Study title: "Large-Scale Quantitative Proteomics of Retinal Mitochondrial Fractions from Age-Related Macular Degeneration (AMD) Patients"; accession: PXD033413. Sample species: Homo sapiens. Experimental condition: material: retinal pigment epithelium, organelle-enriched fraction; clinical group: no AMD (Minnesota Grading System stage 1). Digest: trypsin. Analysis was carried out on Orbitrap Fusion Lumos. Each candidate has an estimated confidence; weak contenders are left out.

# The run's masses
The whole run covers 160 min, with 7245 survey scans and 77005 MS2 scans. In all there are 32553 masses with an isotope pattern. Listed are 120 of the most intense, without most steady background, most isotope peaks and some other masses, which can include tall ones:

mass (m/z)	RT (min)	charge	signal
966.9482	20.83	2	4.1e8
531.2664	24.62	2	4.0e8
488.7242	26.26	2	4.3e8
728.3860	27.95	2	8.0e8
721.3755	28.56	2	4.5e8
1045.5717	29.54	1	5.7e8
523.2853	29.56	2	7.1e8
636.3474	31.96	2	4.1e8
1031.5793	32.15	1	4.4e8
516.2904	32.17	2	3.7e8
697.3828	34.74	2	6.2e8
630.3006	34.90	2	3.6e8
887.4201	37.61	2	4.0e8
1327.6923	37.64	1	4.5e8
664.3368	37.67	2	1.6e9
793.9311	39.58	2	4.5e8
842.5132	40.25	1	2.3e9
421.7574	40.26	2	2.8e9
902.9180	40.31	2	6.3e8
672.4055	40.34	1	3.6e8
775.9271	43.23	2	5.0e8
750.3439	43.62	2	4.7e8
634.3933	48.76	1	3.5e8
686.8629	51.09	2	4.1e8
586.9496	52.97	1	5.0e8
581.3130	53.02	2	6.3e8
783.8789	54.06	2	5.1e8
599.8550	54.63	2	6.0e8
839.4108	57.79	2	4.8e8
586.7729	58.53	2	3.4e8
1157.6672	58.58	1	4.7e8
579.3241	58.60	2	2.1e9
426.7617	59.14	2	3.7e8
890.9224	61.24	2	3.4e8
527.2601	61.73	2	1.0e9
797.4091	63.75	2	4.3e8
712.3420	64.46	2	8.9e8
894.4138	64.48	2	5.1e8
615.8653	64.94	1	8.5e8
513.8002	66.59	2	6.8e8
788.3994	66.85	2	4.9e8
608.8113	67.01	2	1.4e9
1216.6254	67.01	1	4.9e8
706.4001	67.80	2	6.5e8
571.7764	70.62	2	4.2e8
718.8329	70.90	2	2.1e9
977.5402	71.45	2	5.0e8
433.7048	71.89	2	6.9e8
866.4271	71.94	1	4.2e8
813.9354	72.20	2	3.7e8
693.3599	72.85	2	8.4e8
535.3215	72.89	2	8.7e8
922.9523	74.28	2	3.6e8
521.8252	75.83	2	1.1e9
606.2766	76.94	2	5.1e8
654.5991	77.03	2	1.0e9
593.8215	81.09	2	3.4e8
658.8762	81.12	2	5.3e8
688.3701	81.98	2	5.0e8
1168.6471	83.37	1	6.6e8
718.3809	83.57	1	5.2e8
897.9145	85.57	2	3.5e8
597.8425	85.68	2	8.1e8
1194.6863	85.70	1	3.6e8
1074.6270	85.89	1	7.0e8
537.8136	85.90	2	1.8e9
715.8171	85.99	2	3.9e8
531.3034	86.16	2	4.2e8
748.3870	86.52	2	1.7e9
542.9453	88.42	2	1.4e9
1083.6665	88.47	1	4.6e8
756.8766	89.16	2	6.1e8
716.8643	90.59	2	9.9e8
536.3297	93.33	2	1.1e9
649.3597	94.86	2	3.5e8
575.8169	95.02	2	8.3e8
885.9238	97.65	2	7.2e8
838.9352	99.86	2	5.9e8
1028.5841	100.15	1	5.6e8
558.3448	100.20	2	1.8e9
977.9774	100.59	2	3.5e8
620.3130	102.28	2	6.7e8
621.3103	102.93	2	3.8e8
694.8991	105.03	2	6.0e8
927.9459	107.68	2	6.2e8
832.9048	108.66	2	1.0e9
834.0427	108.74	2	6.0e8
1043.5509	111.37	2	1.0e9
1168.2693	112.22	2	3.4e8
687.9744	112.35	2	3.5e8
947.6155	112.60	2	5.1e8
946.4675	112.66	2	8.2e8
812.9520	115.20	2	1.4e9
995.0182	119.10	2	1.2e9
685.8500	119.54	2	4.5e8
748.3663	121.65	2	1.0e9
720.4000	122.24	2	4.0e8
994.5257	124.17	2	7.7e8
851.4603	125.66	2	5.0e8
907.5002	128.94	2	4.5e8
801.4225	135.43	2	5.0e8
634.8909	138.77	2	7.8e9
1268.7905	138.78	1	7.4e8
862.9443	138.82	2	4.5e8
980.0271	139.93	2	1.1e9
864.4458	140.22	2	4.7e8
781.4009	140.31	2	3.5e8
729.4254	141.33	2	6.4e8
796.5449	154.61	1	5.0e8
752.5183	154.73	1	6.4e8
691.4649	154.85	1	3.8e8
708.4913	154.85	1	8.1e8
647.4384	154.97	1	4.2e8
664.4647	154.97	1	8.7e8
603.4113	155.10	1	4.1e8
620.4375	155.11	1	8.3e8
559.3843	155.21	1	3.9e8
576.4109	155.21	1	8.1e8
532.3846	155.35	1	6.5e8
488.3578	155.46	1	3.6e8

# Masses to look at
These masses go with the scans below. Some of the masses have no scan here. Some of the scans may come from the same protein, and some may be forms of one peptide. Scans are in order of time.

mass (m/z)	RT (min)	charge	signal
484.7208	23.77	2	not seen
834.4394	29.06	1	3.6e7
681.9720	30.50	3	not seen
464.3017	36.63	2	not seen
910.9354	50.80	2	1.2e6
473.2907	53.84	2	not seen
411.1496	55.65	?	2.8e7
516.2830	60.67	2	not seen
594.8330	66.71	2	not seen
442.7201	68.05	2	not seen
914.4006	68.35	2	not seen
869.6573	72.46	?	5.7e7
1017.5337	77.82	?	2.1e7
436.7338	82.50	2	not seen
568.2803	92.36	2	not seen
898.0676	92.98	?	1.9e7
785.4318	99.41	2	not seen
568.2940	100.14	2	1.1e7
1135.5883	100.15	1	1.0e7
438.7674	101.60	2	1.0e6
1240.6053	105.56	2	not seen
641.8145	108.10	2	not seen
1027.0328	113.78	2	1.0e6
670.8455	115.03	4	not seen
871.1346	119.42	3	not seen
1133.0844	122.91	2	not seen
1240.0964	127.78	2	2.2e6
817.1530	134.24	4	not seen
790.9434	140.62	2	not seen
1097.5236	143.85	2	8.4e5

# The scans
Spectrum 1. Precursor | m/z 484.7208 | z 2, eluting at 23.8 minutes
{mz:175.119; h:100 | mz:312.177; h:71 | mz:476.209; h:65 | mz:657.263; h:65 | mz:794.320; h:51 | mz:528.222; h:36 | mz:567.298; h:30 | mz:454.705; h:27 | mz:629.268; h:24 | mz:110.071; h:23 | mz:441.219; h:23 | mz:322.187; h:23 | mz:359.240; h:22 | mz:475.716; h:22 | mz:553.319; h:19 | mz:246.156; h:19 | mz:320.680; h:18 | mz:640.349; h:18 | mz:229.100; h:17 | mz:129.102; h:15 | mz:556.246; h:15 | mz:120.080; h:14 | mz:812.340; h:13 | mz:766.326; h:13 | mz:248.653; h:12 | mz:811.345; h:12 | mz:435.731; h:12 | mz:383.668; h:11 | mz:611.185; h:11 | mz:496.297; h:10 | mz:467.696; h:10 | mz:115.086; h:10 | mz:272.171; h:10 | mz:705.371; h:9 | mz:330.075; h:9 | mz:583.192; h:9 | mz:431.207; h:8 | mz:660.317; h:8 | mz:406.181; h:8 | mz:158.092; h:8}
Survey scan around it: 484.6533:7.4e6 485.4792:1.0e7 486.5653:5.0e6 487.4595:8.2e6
Marked peaks:
y1 +R	175.119
y2 +H	312.177
y3 +E	441.219
y4 +D	556.246
b4	528.222
b5 +E	657.263
b6 +H	794.320
y1-NH3	158.092
a2	229.100
a5	629.268
a6	766.326
p-H2O++	475.716
p-NH3++	476.209
imm. H	110.071
Ranking:
1) C(pyrocam)LRDEHR 65%
From: 7-dehydrocholesterol reductase (DHCR7, Q9UBM7), if the peptide is right

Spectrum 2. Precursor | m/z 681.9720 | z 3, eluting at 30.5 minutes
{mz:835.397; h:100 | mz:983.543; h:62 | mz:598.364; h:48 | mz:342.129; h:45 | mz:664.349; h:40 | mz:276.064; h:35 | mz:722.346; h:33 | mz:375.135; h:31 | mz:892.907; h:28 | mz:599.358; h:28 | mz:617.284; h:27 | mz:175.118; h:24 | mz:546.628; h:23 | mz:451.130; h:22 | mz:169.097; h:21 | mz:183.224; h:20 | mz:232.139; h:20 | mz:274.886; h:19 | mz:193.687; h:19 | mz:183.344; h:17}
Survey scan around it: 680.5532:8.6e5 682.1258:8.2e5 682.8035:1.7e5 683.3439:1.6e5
Marked peaks:
y1 +R	175.118
y2 +G	232.139
y6	598.364
y9 +PC(cam)K	983.543
y13++	722.346
y15++ +PE	835.397
y16++ +D	892.907
b3 +VC(cam)D	375.135
int(C(cam)D)	276.064
int(DPE)	342.129
Ranking:
1) VC(cam)DPEDGQC(cam)PC(cam)KPGVIGR 90%
From: Cadherin EGF LAG seven-pass G-type receptor 2 (CELSR2, Q9HCU4)

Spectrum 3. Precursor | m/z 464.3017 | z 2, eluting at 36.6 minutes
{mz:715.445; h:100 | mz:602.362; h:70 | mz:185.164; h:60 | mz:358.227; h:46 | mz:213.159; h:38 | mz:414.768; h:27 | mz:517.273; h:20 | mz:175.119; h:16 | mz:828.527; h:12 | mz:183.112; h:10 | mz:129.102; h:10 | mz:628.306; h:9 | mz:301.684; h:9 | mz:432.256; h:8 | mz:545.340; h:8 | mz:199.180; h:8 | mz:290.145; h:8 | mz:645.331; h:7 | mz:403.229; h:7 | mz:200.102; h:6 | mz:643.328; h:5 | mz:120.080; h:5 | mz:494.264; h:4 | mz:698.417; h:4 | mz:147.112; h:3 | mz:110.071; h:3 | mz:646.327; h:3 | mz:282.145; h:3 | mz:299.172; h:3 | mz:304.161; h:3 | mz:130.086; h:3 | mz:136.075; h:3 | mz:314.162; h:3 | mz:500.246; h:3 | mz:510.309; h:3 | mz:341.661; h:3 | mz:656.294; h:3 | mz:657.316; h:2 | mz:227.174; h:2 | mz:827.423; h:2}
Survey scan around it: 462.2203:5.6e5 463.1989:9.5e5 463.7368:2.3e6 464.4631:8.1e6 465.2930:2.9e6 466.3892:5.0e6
Marked peaks:
y1 +R	175.119
y2 +E	304.161
y3 +K	432.256
y4 +L	545.340
y5 +G	602.362
y5++	301.684
y6 +L	715.445
y6++	358.227
y7 +L	828.527
y7++	414.768
b2 +VL	213.159
y6-NH3	698.417
a2	185.164
int(LL-CO)	199.180
int(LL)	227.174
Ranking:
1) VLLGLKER 99%
From: Aspartyl/asparaginyl beta-hydroxylase (ASPH, Q12797)

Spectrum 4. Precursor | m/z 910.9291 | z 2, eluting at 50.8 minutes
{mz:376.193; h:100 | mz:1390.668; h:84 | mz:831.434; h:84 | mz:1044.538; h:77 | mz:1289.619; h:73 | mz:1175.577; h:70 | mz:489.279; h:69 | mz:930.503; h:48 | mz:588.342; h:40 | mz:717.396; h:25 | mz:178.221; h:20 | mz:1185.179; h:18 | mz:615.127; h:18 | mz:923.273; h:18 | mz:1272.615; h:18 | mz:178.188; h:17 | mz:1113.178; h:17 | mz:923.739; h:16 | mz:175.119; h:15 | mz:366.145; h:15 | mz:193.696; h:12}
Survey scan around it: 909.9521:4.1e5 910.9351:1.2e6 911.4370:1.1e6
Marked peaks:
y1 +R	175.119
y3 +SN	376.193
y4 +I	489.279
y5 +V	588.342
y6 +E	717.396
y7 +N	831.434
y8 +V	930.503
y9 +N	1044.538
y10 +M	1175.577
y11 +N	1289.619
y12 +T	1390.668
y11-NH3	1272.615
Ranking:
1) GSGTQTNMNVNEVISNR 99%
From: Fumarate hydratase, mitochondrial (FH, P07954)

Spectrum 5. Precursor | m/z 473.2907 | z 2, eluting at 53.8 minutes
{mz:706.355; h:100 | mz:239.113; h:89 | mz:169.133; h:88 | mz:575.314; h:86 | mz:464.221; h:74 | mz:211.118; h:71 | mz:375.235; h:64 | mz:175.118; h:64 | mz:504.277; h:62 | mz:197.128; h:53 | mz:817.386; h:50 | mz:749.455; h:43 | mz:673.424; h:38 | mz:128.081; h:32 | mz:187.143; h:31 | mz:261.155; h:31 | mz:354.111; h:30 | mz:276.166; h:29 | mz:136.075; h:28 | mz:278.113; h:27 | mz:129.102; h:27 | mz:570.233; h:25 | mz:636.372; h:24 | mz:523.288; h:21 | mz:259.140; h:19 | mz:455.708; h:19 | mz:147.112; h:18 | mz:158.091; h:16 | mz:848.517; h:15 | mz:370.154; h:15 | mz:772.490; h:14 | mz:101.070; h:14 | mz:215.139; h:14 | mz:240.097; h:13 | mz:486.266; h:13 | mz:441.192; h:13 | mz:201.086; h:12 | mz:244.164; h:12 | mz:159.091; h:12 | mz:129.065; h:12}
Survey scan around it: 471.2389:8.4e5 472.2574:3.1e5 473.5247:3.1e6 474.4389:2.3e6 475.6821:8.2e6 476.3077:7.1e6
Marked peaks:
y1 +K	147.112
y2 +N	261.155
y4 +YV	523.288
y5 +L	636.372
y6 +I	749.455
y6++	375.235
y7 +V	848.517
b2 +PV	197.128
y1-H2O	129.102
a2	169.133
imm. Y	136.075
Ranking:
1) PVILYVNK 99%
From: Transmembrane 9 superfamily member 1 (TM9SF1, O15321)

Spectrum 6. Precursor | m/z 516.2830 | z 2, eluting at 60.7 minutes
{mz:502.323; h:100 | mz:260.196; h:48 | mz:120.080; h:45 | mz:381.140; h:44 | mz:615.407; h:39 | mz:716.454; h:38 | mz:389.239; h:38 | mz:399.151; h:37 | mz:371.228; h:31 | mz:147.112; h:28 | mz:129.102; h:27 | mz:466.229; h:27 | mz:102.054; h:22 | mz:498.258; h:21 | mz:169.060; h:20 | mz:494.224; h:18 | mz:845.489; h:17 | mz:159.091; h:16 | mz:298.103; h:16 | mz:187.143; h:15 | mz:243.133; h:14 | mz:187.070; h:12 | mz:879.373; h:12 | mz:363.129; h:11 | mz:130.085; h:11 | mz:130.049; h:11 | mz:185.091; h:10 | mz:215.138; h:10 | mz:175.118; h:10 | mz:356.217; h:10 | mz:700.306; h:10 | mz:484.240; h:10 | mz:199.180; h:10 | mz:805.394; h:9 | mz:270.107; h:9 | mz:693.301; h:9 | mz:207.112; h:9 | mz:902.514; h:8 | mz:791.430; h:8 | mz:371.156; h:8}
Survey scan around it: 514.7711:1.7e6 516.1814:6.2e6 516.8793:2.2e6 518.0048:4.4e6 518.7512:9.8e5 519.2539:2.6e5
Marked peaks:
y1 +K	147.112
y2 +L	260.196
y3 +E	389.239
y4 +I	502.323
y5 +I	615.407
y6 +T	716.454
y7 +E	845.489
y8 +G	902.514
b2 +EG	187.070
y1-H2O	129.102
y1-NH3	130.085
y3-H2O	371.228
b2-H2O	169.060
b3-H2O	298.103
b4-H2O	399.151
a1	102.054
int(TI-CO)	187.143
int(TI)	215.138
int(IE)	243.133
int(IIE)	356.217
Ranking:
1) EGETIIELK 99%
From: Leukocyte surface antigen CD47 (CD47, Q08722)

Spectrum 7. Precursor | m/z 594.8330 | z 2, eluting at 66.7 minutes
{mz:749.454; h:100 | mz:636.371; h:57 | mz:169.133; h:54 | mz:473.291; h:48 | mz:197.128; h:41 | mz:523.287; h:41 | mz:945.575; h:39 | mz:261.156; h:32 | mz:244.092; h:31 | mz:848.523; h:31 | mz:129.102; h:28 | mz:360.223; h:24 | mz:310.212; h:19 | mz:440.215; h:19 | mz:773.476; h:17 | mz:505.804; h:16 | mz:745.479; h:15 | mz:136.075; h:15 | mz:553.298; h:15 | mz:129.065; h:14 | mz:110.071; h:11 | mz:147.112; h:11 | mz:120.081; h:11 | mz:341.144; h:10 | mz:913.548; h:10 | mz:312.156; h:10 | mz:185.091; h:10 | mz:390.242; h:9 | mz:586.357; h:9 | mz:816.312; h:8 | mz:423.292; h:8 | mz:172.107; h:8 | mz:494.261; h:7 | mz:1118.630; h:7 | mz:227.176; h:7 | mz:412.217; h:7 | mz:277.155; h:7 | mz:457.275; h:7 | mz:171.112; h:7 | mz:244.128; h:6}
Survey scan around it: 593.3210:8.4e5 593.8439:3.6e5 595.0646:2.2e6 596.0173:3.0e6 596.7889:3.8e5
Relative to scan 5, this peptide measures about 243.08 Da heavier. The peaks in common include scan 5's y1, y2, y4, y5, y6 and y7. Moved by the same mass: scan 5's b2 to 440.215 (b5 here).
Marked peaks:
y1 +K	147.112
y2 +N	261.156
y3 +V	360.223
y4 +Y	523.287
y5 +L	636.371
y6 +I	749.454
y7 +V	848.523
y8 +P	945.575
y8++	473.291
b2 +AG	129.065
b3 +D	244.092
b4 +P	341.144
b5 +V	440.215
b6 +I	553.298
y1-H2O	129.102
y2-NH3	244.128
a5	412.217
int(PV-CO)	169.133
int(PV)	197.128
int(IL)	227.176
int(LY)	277.155
int(PVI)	310.212
int(DPV)	312.156
int(PVILY)	586.357
imm. Y	136.075
Ranking:
1) AGDPVILYVNK 99%
From: Transmembrane 9 superfamily member 1 (TM9SF1, O15321)

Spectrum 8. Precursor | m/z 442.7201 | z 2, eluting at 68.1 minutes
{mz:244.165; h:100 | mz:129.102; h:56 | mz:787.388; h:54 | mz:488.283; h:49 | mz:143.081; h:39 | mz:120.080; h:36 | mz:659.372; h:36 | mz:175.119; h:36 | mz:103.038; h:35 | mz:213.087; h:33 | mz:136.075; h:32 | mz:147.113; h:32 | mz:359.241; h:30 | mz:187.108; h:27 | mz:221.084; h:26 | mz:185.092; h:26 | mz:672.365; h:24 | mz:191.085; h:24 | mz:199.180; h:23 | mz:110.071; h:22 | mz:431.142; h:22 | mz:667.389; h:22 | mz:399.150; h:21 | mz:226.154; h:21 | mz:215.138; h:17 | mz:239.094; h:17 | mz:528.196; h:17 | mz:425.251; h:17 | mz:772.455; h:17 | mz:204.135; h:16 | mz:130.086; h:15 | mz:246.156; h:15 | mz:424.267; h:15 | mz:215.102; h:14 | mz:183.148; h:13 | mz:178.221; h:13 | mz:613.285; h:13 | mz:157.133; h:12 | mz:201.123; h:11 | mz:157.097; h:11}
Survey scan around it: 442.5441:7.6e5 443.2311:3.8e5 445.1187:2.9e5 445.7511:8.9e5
Marked peaks:
y1 +K	147.113
y2 +P	244.165
y6	672.365
y7 +D	787.388
b2 +PD	213.087
b4 +AD	399.150
b5 +E	528.196
y1-H2O	129.102
y1-NH3	130.086
y2-H2O	226.154
a2	185.092
int(DADE)	431.142
Ranking:
1) PDADELPK 99%
From: Aconitate hydratase, mitochondrial (ACO2, Q99798)

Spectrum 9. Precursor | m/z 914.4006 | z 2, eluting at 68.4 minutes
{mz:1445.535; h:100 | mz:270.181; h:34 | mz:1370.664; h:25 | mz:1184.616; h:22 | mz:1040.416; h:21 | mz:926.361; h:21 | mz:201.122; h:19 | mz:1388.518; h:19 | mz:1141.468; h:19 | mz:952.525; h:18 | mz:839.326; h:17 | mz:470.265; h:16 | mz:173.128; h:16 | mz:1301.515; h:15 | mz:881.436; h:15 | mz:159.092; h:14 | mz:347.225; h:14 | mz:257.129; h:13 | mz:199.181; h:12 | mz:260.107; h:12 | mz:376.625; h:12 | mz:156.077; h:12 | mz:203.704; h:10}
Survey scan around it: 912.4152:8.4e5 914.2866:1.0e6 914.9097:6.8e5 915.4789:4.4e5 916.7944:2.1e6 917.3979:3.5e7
Marked peaks:
y7	839.326
y8 +S	926.361
y9 +N	1040.416
y10 +T	1141.468
y12 +SC(cam)	1388.518
y13 +G	1445.535
b3 +VGL	270.181
Ranking:
1) VGLIGSC(cam)TNSSYED(-h2o)MGR 25%
2) VGLIGSC(cam)TNSS(-h2o)YEDMGR 10%
From: Aconitate hydratase, mitochondrial (ACO2, Q99798), if the peptide is right

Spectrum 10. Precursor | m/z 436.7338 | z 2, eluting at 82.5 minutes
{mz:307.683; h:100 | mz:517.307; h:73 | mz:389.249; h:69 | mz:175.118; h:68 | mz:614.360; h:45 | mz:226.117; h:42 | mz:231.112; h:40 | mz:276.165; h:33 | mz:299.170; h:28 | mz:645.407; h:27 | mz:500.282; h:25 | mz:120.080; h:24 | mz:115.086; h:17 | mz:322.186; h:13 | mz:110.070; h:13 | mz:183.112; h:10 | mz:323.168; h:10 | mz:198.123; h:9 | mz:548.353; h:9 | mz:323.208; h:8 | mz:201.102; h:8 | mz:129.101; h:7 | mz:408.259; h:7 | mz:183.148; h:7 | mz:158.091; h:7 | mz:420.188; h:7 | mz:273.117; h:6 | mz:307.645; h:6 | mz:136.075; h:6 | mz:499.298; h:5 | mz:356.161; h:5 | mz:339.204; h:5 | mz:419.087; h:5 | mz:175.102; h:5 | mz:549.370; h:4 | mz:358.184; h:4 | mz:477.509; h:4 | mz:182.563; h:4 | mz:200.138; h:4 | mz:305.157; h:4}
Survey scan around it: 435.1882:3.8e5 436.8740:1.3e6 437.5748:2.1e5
Marked peaks:
y1 +R	175.118
y2 +T	276.165
y3 +L	389.249
y4 +Q	517.307
y5 +P	614.360
y5++	307.683
b3 +(pyro)-QFP	356.161
y1-NH3	158.091
y4-H2O	499.298
y4-NH3	500.282
y5-NH3++	299.170
a2	231.112
int(PQ-CO)	198.123
int(PQ)	226.117
int(PQL)	339.204
imm. F	120.080
Ranking:
1) (pyro)-QFPQLTR 99%
From: NADH dehydrogenase [ubiquinone] 1 beta subcomplex subunit 2, mitochondrial (NDUFB2, O95178)

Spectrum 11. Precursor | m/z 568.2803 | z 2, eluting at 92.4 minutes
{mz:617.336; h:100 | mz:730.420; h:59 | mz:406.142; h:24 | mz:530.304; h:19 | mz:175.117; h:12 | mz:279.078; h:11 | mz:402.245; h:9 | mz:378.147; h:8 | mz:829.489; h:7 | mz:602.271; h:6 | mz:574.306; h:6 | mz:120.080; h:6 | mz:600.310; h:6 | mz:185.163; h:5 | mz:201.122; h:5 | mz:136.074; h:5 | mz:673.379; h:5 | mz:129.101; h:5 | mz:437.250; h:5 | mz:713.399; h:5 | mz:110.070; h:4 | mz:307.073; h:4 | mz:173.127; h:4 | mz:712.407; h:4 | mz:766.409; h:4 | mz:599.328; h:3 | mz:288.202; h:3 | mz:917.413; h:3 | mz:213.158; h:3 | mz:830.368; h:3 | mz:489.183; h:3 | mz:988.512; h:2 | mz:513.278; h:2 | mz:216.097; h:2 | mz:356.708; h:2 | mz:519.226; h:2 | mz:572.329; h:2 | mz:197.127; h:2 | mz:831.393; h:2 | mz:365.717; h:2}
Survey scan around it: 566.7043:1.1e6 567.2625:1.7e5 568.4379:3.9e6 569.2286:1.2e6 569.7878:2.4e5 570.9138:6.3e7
Marked peaks:
y1 +R	175.117
y2 +L	288.202
y3 +N	402.245
y4 +Q	530.304
y5 +S	617.336
y6 +L	730.420
y6++	365.717
y7 +V	829.489
b2 +C(pyrocam)Y	307.073
b3 +V	406.142
b4 +L	519.226
y4-NH3	513.278
y5-H2O	599.328
y5-NH3	600.310
y6-H2O	712.407
y6-NH3	713.399
y6-H2O++	356.708
a2	279.078
a3	378.147
int(LS-CO)	173.127
int(VL-CO)	185.163
int(LS)	201.122
int(VL)	213.158
int(SQ)	216.097
imm. Y	136.074
Ranking:
1) C(pyrocam)YVLSQNLR 75%
From: Integrin alpha-6 (ITGA6, P23229), if the peptide is right

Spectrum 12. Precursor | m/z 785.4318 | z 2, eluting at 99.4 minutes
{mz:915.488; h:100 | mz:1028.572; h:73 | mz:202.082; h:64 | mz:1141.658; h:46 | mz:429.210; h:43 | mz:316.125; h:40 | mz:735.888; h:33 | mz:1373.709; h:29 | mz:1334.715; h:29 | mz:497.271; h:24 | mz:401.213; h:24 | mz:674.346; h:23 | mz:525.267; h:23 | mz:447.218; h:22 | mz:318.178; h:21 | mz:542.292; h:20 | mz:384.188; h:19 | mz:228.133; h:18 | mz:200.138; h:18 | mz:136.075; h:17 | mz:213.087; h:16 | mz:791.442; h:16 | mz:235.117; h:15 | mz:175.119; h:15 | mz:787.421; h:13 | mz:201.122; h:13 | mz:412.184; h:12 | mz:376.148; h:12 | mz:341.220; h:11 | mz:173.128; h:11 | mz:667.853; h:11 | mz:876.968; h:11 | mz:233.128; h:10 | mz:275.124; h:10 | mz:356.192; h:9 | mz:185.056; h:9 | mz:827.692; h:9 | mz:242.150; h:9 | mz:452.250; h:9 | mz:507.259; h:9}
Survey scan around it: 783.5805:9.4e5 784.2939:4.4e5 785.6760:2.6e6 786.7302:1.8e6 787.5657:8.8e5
Marked peaks:
y3 +NGK	318.178
y4 +E	447.218
y6 +NI	674.346
y9 +GAI	915.488
y10 +I	1028.572
y11 +L	1141.658
b2 +SN	202.082
b3 +N	316.125
b4 +L	429.210
b5 +L	542.292
b2-NH3	185.056
b4-NH3	412.184
b5-NH3	525.267
a4	401.213
int(NL-CO)	200.138
int(NL)	228.133
int(IGA)	242.150
int(NLL)	341.220
int(GAIN)	356.192
Ranking:
1) SNNLLIGAINIENGK 99%
From: Aconitate hydratase, mitochondrial (ACO2, Q99798)

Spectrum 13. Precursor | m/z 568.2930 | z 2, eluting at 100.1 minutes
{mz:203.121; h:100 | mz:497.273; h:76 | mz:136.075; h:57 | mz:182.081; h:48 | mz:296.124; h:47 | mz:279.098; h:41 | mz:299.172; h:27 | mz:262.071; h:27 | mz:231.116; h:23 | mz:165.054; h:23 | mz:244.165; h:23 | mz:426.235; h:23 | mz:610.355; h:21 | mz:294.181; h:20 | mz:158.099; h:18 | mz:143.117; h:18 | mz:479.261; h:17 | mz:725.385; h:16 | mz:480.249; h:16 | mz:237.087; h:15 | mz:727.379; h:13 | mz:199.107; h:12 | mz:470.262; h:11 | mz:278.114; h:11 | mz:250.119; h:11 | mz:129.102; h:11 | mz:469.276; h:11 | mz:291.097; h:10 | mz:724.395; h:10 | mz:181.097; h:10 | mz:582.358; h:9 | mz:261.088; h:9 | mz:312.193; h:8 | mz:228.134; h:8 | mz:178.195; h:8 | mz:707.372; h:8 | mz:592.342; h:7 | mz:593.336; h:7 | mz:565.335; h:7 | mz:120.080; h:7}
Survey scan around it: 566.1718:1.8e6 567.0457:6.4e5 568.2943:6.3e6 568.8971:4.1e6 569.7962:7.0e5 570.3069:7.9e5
Marked peaks:
y1 +Y	182.081
y2 +N	296.124
y4 +AI	480.249
y6 +IN	707.372
b2 +MV	231.116
b7	727.379
y2-H2O	278.114
y2-NH3	279.098
a2	203.121
int(PT-H2O)	181.097
int(PT)	199.107
int(IN)	228.134
int(PTI-H2O)	294.181
int(INA)	299.172
int(PTI)	312.193
int(PTIN)	426.235
int(PTINA)	497.273
int(PTINAI)	610.355
imm. Y	136.075
Ranking:
1) MVPTINAINY 99%
From: RPE-retinal G protein-coupled receptor (RGR, P47804)

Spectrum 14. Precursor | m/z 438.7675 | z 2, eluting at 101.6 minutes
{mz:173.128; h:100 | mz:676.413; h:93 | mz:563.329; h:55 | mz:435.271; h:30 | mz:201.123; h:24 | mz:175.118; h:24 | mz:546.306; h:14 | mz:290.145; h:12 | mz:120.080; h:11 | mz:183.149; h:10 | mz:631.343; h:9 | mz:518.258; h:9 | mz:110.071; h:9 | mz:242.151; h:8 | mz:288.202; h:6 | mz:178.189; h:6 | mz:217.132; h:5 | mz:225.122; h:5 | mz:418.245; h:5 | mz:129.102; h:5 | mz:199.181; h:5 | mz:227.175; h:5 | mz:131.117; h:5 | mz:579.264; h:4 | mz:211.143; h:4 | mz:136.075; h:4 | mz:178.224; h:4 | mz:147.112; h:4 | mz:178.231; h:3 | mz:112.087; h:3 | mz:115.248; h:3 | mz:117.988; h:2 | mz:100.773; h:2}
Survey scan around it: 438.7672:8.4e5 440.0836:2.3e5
Marked peaks:
y1 +R	175.118
y2 +L	288.202
y3 +F	435.271
y4 +Q	563.329
y5 +L	676.413
b2 +SL	201.123
y3-NH3	418.245
y4-NH3	546.306
a2	173.128
int(LL-CO)	199.181
int(LL)	227.175
int(LQ)	242.151
imm. R-NH3	112.087
imm. F	120.080
Ranking:
1) SLLQFLR 99%
From: 5'-deoxynucleotidase HDDC2 (HDDC2, Q7Z4H3)

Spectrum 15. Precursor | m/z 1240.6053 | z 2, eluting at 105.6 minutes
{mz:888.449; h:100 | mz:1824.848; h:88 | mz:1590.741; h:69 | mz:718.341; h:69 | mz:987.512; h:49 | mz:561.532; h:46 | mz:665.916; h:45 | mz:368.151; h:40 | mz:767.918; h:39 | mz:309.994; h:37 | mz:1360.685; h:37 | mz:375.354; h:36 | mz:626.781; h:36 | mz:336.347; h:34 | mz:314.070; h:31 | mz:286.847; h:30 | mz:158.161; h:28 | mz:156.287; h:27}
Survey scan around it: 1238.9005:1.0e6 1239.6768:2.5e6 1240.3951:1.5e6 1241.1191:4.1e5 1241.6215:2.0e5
Marked peaks:
y6	718.341
y8 +GI	888.449
y9 +V	987.512
y14	1590.741
y16 +SF	1824.848
Ranking:
1) LLGDASVSFTENC(cam)VVGIQANTER 90%
From: Fumarate hydratase, mitochondrial (FH, P07954)

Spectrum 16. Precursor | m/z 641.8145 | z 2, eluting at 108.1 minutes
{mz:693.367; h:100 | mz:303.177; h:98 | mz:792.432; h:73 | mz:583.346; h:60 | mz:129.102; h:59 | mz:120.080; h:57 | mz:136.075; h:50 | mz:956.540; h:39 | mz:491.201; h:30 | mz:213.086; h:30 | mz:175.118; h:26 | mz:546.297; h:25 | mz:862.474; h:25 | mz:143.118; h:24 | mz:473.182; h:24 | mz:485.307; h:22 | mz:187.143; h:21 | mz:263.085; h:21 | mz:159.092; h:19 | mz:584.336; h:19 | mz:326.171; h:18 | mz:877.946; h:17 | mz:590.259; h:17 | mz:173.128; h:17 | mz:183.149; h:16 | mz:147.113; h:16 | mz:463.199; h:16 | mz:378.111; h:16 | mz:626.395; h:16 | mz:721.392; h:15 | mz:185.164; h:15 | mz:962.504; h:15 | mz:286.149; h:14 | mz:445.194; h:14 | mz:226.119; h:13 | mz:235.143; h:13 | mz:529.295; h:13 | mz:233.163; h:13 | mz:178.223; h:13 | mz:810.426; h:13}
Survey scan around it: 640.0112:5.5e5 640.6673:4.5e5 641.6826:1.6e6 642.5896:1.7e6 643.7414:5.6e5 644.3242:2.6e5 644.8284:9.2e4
Marked peaks:
y1 +R	175.118
y2 +Q	303.177
y4 +KD	546.297
y5 +F	693.367
y6 +V	792.432
b3 +C(pyrocam)FS	378.111
b4 +I	491.201
b5 +V	590.259
y2-NH3	286.149
b4-H2O	473.182
a2	263.085
a4	463.199
imm. F	120.080
Ranking:
1) C(pyrocam)FSIVFKDQR 70%
From: 1-phosphatidylinositol 4,5-bisphosphate phosphodiesterase delta-1 (PLCD1, P51178), if the peptide is right

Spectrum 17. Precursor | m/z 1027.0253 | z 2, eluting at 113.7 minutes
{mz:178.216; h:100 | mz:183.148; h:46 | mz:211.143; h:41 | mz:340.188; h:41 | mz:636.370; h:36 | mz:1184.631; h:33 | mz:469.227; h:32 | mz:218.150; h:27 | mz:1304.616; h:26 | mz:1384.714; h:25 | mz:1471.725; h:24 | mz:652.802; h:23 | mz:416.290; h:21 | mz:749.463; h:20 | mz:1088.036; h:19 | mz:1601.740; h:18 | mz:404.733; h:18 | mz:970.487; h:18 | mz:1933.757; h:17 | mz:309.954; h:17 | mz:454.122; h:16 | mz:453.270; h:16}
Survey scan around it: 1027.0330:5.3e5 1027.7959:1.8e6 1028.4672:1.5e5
Marked peaks:
y2 +AK	218.150
y4 +VV	416.290
y6 +GY	636.370
y7 +I	749.463
y11	1184.631
y13 +AE	1384.714
y14 +S	1471.725
y18++	970.487
b2 +IP	211.143
b4 +LE	453.270
b12	1304.616
a2	183.148
int(PLE)	340.188
int(PLEE)	469.227
Ranking:
1) IPLEESAESSNFIGYVVAK 98%
From: Clusterin-like protein 1 (CLUL1, Q15846)

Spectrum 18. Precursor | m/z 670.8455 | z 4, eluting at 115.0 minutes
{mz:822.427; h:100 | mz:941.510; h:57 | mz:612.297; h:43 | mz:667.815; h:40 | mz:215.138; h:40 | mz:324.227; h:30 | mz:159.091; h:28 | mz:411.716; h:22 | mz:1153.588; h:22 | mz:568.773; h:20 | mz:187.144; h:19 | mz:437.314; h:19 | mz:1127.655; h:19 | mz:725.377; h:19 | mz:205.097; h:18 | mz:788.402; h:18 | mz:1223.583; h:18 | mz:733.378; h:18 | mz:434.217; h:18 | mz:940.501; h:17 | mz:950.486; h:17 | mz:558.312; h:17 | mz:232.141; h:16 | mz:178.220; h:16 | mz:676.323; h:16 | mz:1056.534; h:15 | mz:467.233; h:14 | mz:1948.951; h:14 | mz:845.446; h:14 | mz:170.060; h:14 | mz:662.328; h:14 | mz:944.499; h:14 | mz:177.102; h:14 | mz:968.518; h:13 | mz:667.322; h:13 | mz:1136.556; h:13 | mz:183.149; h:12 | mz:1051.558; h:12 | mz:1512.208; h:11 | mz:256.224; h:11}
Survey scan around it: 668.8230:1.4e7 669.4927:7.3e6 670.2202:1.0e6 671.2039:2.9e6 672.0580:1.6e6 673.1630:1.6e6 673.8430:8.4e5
Marked peaks:
y2 +GR	232.141
y4 +MA	434.217
y6 +YK	725.377
y7 +P	822.427
y7++	411.716
y8 +Q	950.486
y10 +GE	1136.556
y10++	568.773
y11 +S	1223.583
y11++	612.297
y12++ +Q	676.323
y20+++	788.402
b2 +FG	205.097
y8-NH3++	467.233
y12-H2O++	667.322
y12-NH3++	667.815
a2	177.102
int(LT-CO)	187.144
int(LT)	215.138
imm. W	159.091
Ranking:
1) FGLNIDRWLTIQSGEQPYKMAGR 99%
From: NADH dehydrogenase [ubiquinone] iron-sulfur protein 5 (NDUFS5, O43920)

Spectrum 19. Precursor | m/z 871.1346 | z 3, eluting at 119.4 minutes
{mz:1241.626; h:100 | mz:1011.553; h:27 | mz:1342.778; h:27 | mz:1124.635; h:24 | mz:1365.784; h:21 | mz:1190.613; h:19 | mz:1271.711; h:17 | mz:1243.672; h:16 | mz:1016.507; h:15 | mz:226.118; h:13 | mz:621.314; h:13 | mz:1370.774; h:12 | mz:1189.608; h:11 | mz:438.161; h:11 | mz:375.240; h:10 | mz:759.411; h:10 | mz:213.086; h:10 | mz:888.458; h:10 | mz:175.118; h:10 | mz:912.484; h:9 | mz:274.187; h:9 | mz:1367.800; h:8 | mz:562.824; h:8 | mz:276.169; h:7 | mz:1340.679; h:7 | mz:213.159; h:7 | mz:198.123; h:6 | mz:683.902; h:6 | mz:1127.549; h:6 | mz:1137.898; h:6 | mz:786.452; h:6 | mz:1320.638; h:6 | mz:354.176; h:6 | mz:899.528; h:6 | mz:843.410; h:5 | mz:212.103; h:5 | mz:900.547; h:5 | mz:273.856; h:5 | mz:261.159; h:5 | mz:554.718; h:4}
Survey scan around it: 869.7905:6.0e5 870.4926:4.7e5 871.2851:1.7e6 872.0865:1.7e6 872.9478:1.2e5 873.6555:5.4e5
Marked peaks:
y1 +R	175.118
y6	759.411
y7 +E	888.458
y8 +Q	1016.507
y10 +PQ	1241.626
y10++	621.314
y11 +V	1340.679
b9	912.484
b10 +V	1011.553
b11 +L	1124.635
b11++	562.824
b12 +F	1271.711
b13 +V	1370.774
y9-NH3	1127.549
a13	1342.778
int(PQ-CO)	198.123
int(VL)	213.159
int(PQ)	226.118
int(LF)	261.159
int(PQQ)	354.176
Ranking:
1) SSGLPRNTVVLFVPQQEAWVVER 90%
From: Stomatin-like protein 2, mitochondrial (STOML2, Q9UJZ1)

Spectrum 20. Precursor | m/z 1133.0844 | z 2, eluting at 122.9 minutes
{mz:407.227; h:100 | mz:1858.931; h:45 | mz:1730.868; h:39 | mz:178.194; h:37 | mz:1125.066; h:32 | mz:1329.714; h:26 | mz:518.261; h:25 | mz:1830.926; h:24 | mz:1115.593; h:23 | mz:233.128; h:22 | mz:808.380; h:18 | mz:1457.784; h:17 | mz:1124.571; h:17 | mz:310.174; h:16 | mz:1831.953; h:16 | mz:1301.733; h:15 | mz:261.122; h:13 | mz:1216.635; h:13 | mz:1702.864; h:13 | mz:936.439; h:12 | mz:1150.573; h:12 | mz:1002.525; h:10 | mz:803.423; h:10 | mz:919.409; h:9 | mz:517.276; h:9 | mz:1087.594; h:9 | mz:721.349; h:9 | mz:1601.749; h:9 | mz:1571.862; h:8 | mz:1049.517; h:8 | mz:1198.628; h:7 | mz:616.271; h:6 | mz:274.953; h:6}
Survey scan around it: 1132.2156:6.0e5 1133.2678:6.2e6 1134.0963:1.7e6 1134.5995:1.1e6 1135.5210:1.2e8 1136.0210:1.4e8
Relative to scan 18, the neutral mass is about 415.20 Da lighter. Shifted by that mass: that scan's y6 to 310.174 (y2 here), y7 to 407.227 (y3 here), y10 to 721.349 (y6 here), y11 to 808.380 (y7 here).
Marked peaks:
y2 +YK	310.174
y3 +P	407.227
y6 +GEQ	721.349
y7 +S	808.380
y8 +Q	936.439
y9 +I	1049.517
y10 +T	1150.573
y13++ +RWL	803.423
b8	1002.525
b9 +L	1115.593
b10 +T	1216.635
b11 +I	1329.714
b12 +Q	1457.784
b15 +SGE	1730.868
b16 +Q	1858.931
y4-H2O	517.276
y4-NH3	518.261
y8-NH3	919.409
y14-H2O	1702.864
b10-H2O	1198.628
a9	1087.594
a11	1301.733
p-NH3++	1124.571
int(PY-CO)	233.128
int(PY)	261.122
p-NH3++ M+1	1125.066
Ranking:
1) FGLNIDRWLTIQSGEQPYK 99%
From: NADH dehydrogenase [ubiquinone] iron-sulfur protein 5 (NDUFS5, O43920)

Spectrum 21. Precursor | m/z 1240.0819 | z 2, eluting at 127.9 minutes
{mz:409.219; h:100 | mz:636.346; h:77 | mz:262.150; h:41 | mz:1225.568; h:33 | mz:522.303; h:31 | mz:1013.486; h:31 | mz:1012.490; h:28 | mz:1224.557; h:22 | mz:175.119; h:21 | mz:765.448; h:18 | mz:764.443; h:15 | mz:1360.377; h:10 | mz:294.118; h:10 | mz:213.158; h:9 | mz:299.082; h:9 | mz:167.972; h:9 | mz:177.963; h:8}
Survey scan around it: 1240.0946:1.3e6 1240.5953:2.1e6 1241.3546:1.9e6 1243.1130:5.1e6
Marked peaks: none made
Ranking: unknown

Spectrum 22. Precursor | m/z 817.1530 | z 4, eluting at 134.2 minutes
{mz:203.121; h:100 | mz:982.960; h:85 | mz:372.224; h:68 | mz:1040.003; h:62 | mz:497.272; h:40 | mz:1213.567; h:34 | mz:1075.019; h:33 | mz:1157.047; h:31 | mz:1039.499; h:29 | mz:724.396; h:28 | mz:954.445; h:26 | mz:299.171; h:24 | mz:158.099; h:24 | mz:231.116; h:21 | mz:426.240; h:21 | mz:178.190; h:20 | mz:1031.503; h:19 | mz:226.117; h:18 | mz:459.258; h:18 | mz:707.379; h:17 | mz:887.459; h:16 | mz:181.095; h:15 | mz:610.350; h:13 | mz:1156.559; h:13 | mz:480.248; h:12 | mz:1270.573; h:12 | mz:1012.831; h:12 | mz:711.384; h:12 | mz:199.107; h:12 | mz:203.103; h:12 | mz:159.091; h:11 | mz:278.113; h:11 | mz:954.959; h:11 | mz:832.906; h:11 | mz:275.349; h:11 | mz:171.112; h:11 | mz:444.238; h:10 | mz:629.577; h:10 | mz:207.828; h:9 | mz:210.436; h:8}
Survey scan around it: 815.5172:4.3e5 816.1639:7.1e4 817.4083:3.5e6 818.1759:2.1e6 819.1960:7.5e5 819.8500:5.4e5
Marked peaks:
y3 +PQK	372.224
y4 +S	459.258
y14++	832.906
y16++ +NE	954.445
y17++ +G	982.960
y18++ +L	1039.499
y19++ +A	1075.019
y20++ +Y	1156.559
y21++ +N	1213.567
b2 +MV	231.116
a2	203.121
int(LG)	171.112
int(PT-H2O)	181.095
int(PT)	199.107
int(PQ)	226.117
int(NY)	278.113
int(INA)	299.171
int(PTINA)	497.272
imm. W	159.091
y18++ M+1	1040.003
Ranking:
1) MVPTINAINYALGNEM(ox)VCRGIWQCLSPQK 90%
From: RPE-retinal G protein-coupled receptor (RGR, P47804)

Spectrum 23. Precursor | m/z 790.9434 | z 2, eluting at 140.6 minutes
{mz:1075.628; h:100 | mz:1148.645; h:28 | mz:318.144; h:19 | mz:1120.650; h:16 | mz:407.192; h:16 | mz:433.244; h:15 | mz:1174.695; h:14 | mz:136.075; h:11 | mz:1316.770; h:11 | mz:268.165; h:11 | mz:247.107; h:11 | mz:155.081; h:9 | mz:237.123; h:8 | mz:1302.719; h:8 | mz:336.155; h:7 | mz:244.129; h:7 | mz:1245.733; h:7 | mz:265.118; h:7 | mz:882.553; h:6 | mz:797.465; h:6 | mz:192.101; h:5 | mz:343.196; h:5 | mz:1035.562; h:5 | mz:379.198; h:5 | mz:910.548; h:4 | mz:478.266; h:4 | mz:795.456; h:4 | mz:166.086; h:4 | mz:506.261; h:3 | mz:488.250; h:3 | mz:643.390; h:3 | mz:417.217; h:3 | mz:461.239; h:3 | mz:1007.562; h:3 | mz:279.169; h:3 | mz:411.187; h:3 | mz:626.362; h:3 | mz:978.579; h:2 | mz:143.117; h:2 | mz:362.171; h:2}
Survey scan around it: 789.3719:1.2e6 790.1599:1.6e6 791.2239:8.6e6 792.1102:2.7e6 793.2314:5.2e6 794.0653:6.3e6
Marked peaks:
y1 +F	166.086
y2 +I	279.169
y4 +PG	433.244
y8	978.579
y9 +P	1075.628
y10 +V	1174.695
y11 +A	1245.733
y12 +A	1316.770
b2 +YT	265.118
b3 +A	336.155
b4 +A	407.192
b5 +V	506.261
b9	1035.562
b10 +L	1148.645
b12 +PG	1302.719
b2-H2O	247.107
b3-H2O	318.144
b5-H2O	488.250
a2	237.123
a4	379.198
a5	478.266
a9	1007.562
a10	1120.650
int(PG)	155.081
int(TAA)	244.129
int(AVP)	268.165
int(TAAV)	343.196
int(PYRLL)	643.390
imm. Y	136.075
Ranking:
1) YTAAVPYRLLPGIF 99%
From: 7-dehydrocholesterol reductase (DHCR7, Q9UBM7)

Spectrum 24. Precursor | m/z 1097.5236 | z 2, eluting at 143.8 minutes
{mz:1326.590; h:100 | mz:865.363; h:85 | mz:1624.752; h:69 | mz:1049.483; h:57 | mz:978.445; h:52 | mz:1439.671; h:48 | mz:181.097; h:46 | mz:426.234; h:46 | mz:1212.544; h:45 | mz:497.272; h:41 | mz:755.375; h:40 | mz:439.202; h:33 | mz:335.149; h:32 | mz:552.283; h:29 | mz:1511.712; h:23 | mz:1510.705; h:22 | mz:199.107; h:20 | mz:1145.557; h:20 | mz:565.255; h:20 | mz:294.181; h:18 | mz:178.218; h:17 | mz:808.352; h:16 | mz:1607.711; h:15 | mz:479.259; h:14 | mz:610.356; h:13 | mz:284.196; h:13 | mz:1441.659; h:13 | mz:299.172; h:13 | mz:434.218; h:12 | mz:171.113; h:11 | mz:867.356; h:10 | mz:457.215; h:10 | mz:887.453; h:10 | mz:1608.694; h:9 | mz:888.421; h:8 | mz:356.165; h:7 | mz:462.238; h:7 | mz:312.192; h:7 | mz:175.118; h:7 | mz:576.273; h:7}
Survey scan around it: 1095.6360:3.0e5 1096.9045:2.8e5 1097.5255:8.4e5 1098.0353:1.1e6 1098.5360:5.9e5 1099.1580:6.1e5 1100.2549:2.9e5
Marked peaks:
y1 +R	175.118
y2 +C(cam)	335.149
y3 +V	434.218
y4 +M	565.255
y6 +NE	808.352
y7 +G	865.363
y8 +L	978.445
y9 +A	1049.483
y10 +Y	1212.544
y11 +N	1326.590
y12 +I	1439.671
y13 +A	1510.705
y14 +N	1624.752
b3 +(fo)-MVP	356.165
b4 +T	457.215
b7 +INA	755.375
b10 +INY	1145.557
y14-NH3	1607.711
b4-H2O	439.202
b5-H2O	552.283
int(LG)	171.113
int(PT-H2O)	181.097
int(PT)	199.107
int(PTI-H2O)	294.181
int(INA)	299.172
int(PTI)	312.192
int(PTIN)	426.234
int(PTINA)	497.272
int(PTINAI)	610.356
y13 M+1	1511.712
Ranking:
1) (fo)-MVPTINAINYALGNEMVC(cam)R 75%
2) MVPT(fo)INAINYALGNEMVC(cam)R 10%
From: RPE-retinal G protein-coupled receptor (RGR, P47804)

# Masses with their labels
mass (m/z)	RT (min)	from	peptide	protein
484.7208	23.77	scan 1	C(pyrocam)LRDEHR (uncertain)	DHCR7, if the peptide is right
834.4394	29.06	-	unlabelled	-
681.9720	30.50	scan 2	VC(cam)DPEDGQC(cam)PC(cam)KPGVIGR	CELSR2
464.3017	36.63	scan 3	VLLGLKER	ASPH
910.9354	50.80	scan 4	GSGTQTNMNVNEVISNR	FH
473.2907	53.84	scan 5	PVILYVNK	TM9SF1
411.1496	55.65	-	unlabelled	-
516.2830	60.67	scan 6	EGETIIELK	CD47
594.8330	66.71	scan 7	AGDPVILYVNK	TM9SF1
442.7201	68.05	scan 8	PDADELPK	ACO2
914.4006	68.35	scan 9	VGLIGSC(cam)TNSSYED(-h2o)MGR (only a guess)	ACO2, if the peptide is right
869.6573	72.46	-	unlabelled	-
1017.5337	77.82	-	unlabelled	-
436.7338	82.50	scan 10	(pyro)-QFPQLTR	NDUFB2
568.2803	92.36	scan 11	C(pyrocam)YVLSQNLR (uncertain)	ITGA6, if the peptide is right
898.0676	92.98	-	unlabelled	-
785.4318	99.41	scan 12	SNNLLIGAINIENGK	ACO2
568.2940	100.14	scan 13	MVPTINAINY	RGR
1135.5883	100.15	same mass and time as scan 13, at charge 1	MVPTINAINY	RGR
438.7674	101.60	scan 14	SLLQFLR	HDDC2
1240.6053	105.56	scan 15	LLGDASVSFTENC(cam)VVGIQANTER	FH
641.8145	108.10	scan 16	C(pyrocam)FSIVFKDQR (uncertain)	PLCD1, if the peptide is right
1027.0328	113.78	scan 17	IPLEESAESSNFIGYVVAK	CLUL1
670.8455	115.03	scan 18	FGLNIDRWLTIQSGEQPYKMAGR	NDUFS5
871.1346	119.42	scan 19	SSGLPRNTVVLFVPQQEAWVVER	STOML2
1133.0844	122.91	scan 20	FGLNIDRWLTIQSGEQPYK	NDUFS5
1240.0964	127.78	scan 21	unlabelled	-
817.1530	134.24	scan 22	MVPTINAINYALGNEM(ox)VCRGIWQCLSPQK	RGR
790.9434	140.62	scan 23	YTAAVPYRLLPGIF	DHCR7
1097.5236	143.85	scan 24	(fo)-MVPTINAINYALGNEMVC(cam)R (site uncertain)	RGR

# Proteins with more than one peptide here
- Scans 4 and 15: 2 peptides of Fumarate hydratase, mitochondrial (FH, P07954). These scans cover residues 144-160 and 422-444 of its 510 residues.
- Scans 5 and 7: 2 peptides of Transmembrane 9 superfamily member 1 (TM9SF1, O15321). These scans cover residues 38-48 of its 606 residues.
- Scans 8 and 12: 2 peptides of Aconitate hydratase, mitochondrial (ACO2, Q99798). These scans cover residues 527-534 and 614-628 of its 780 residues. Scan 9 may belong here too.
- Scans 13, 22 and 24: 3 peptides of RPE-retinal G protein-coupled receptor (RGR, P47804). These scans cover residues 256-284 of its 291 residues.
- Scans 18 and 20: 2 peptides of NADH dehydrogenase [ubiquinone] iron-sulfur protein 5 (NDUFS5, O43920). These scans cover residues 10-32 of its 106 residues.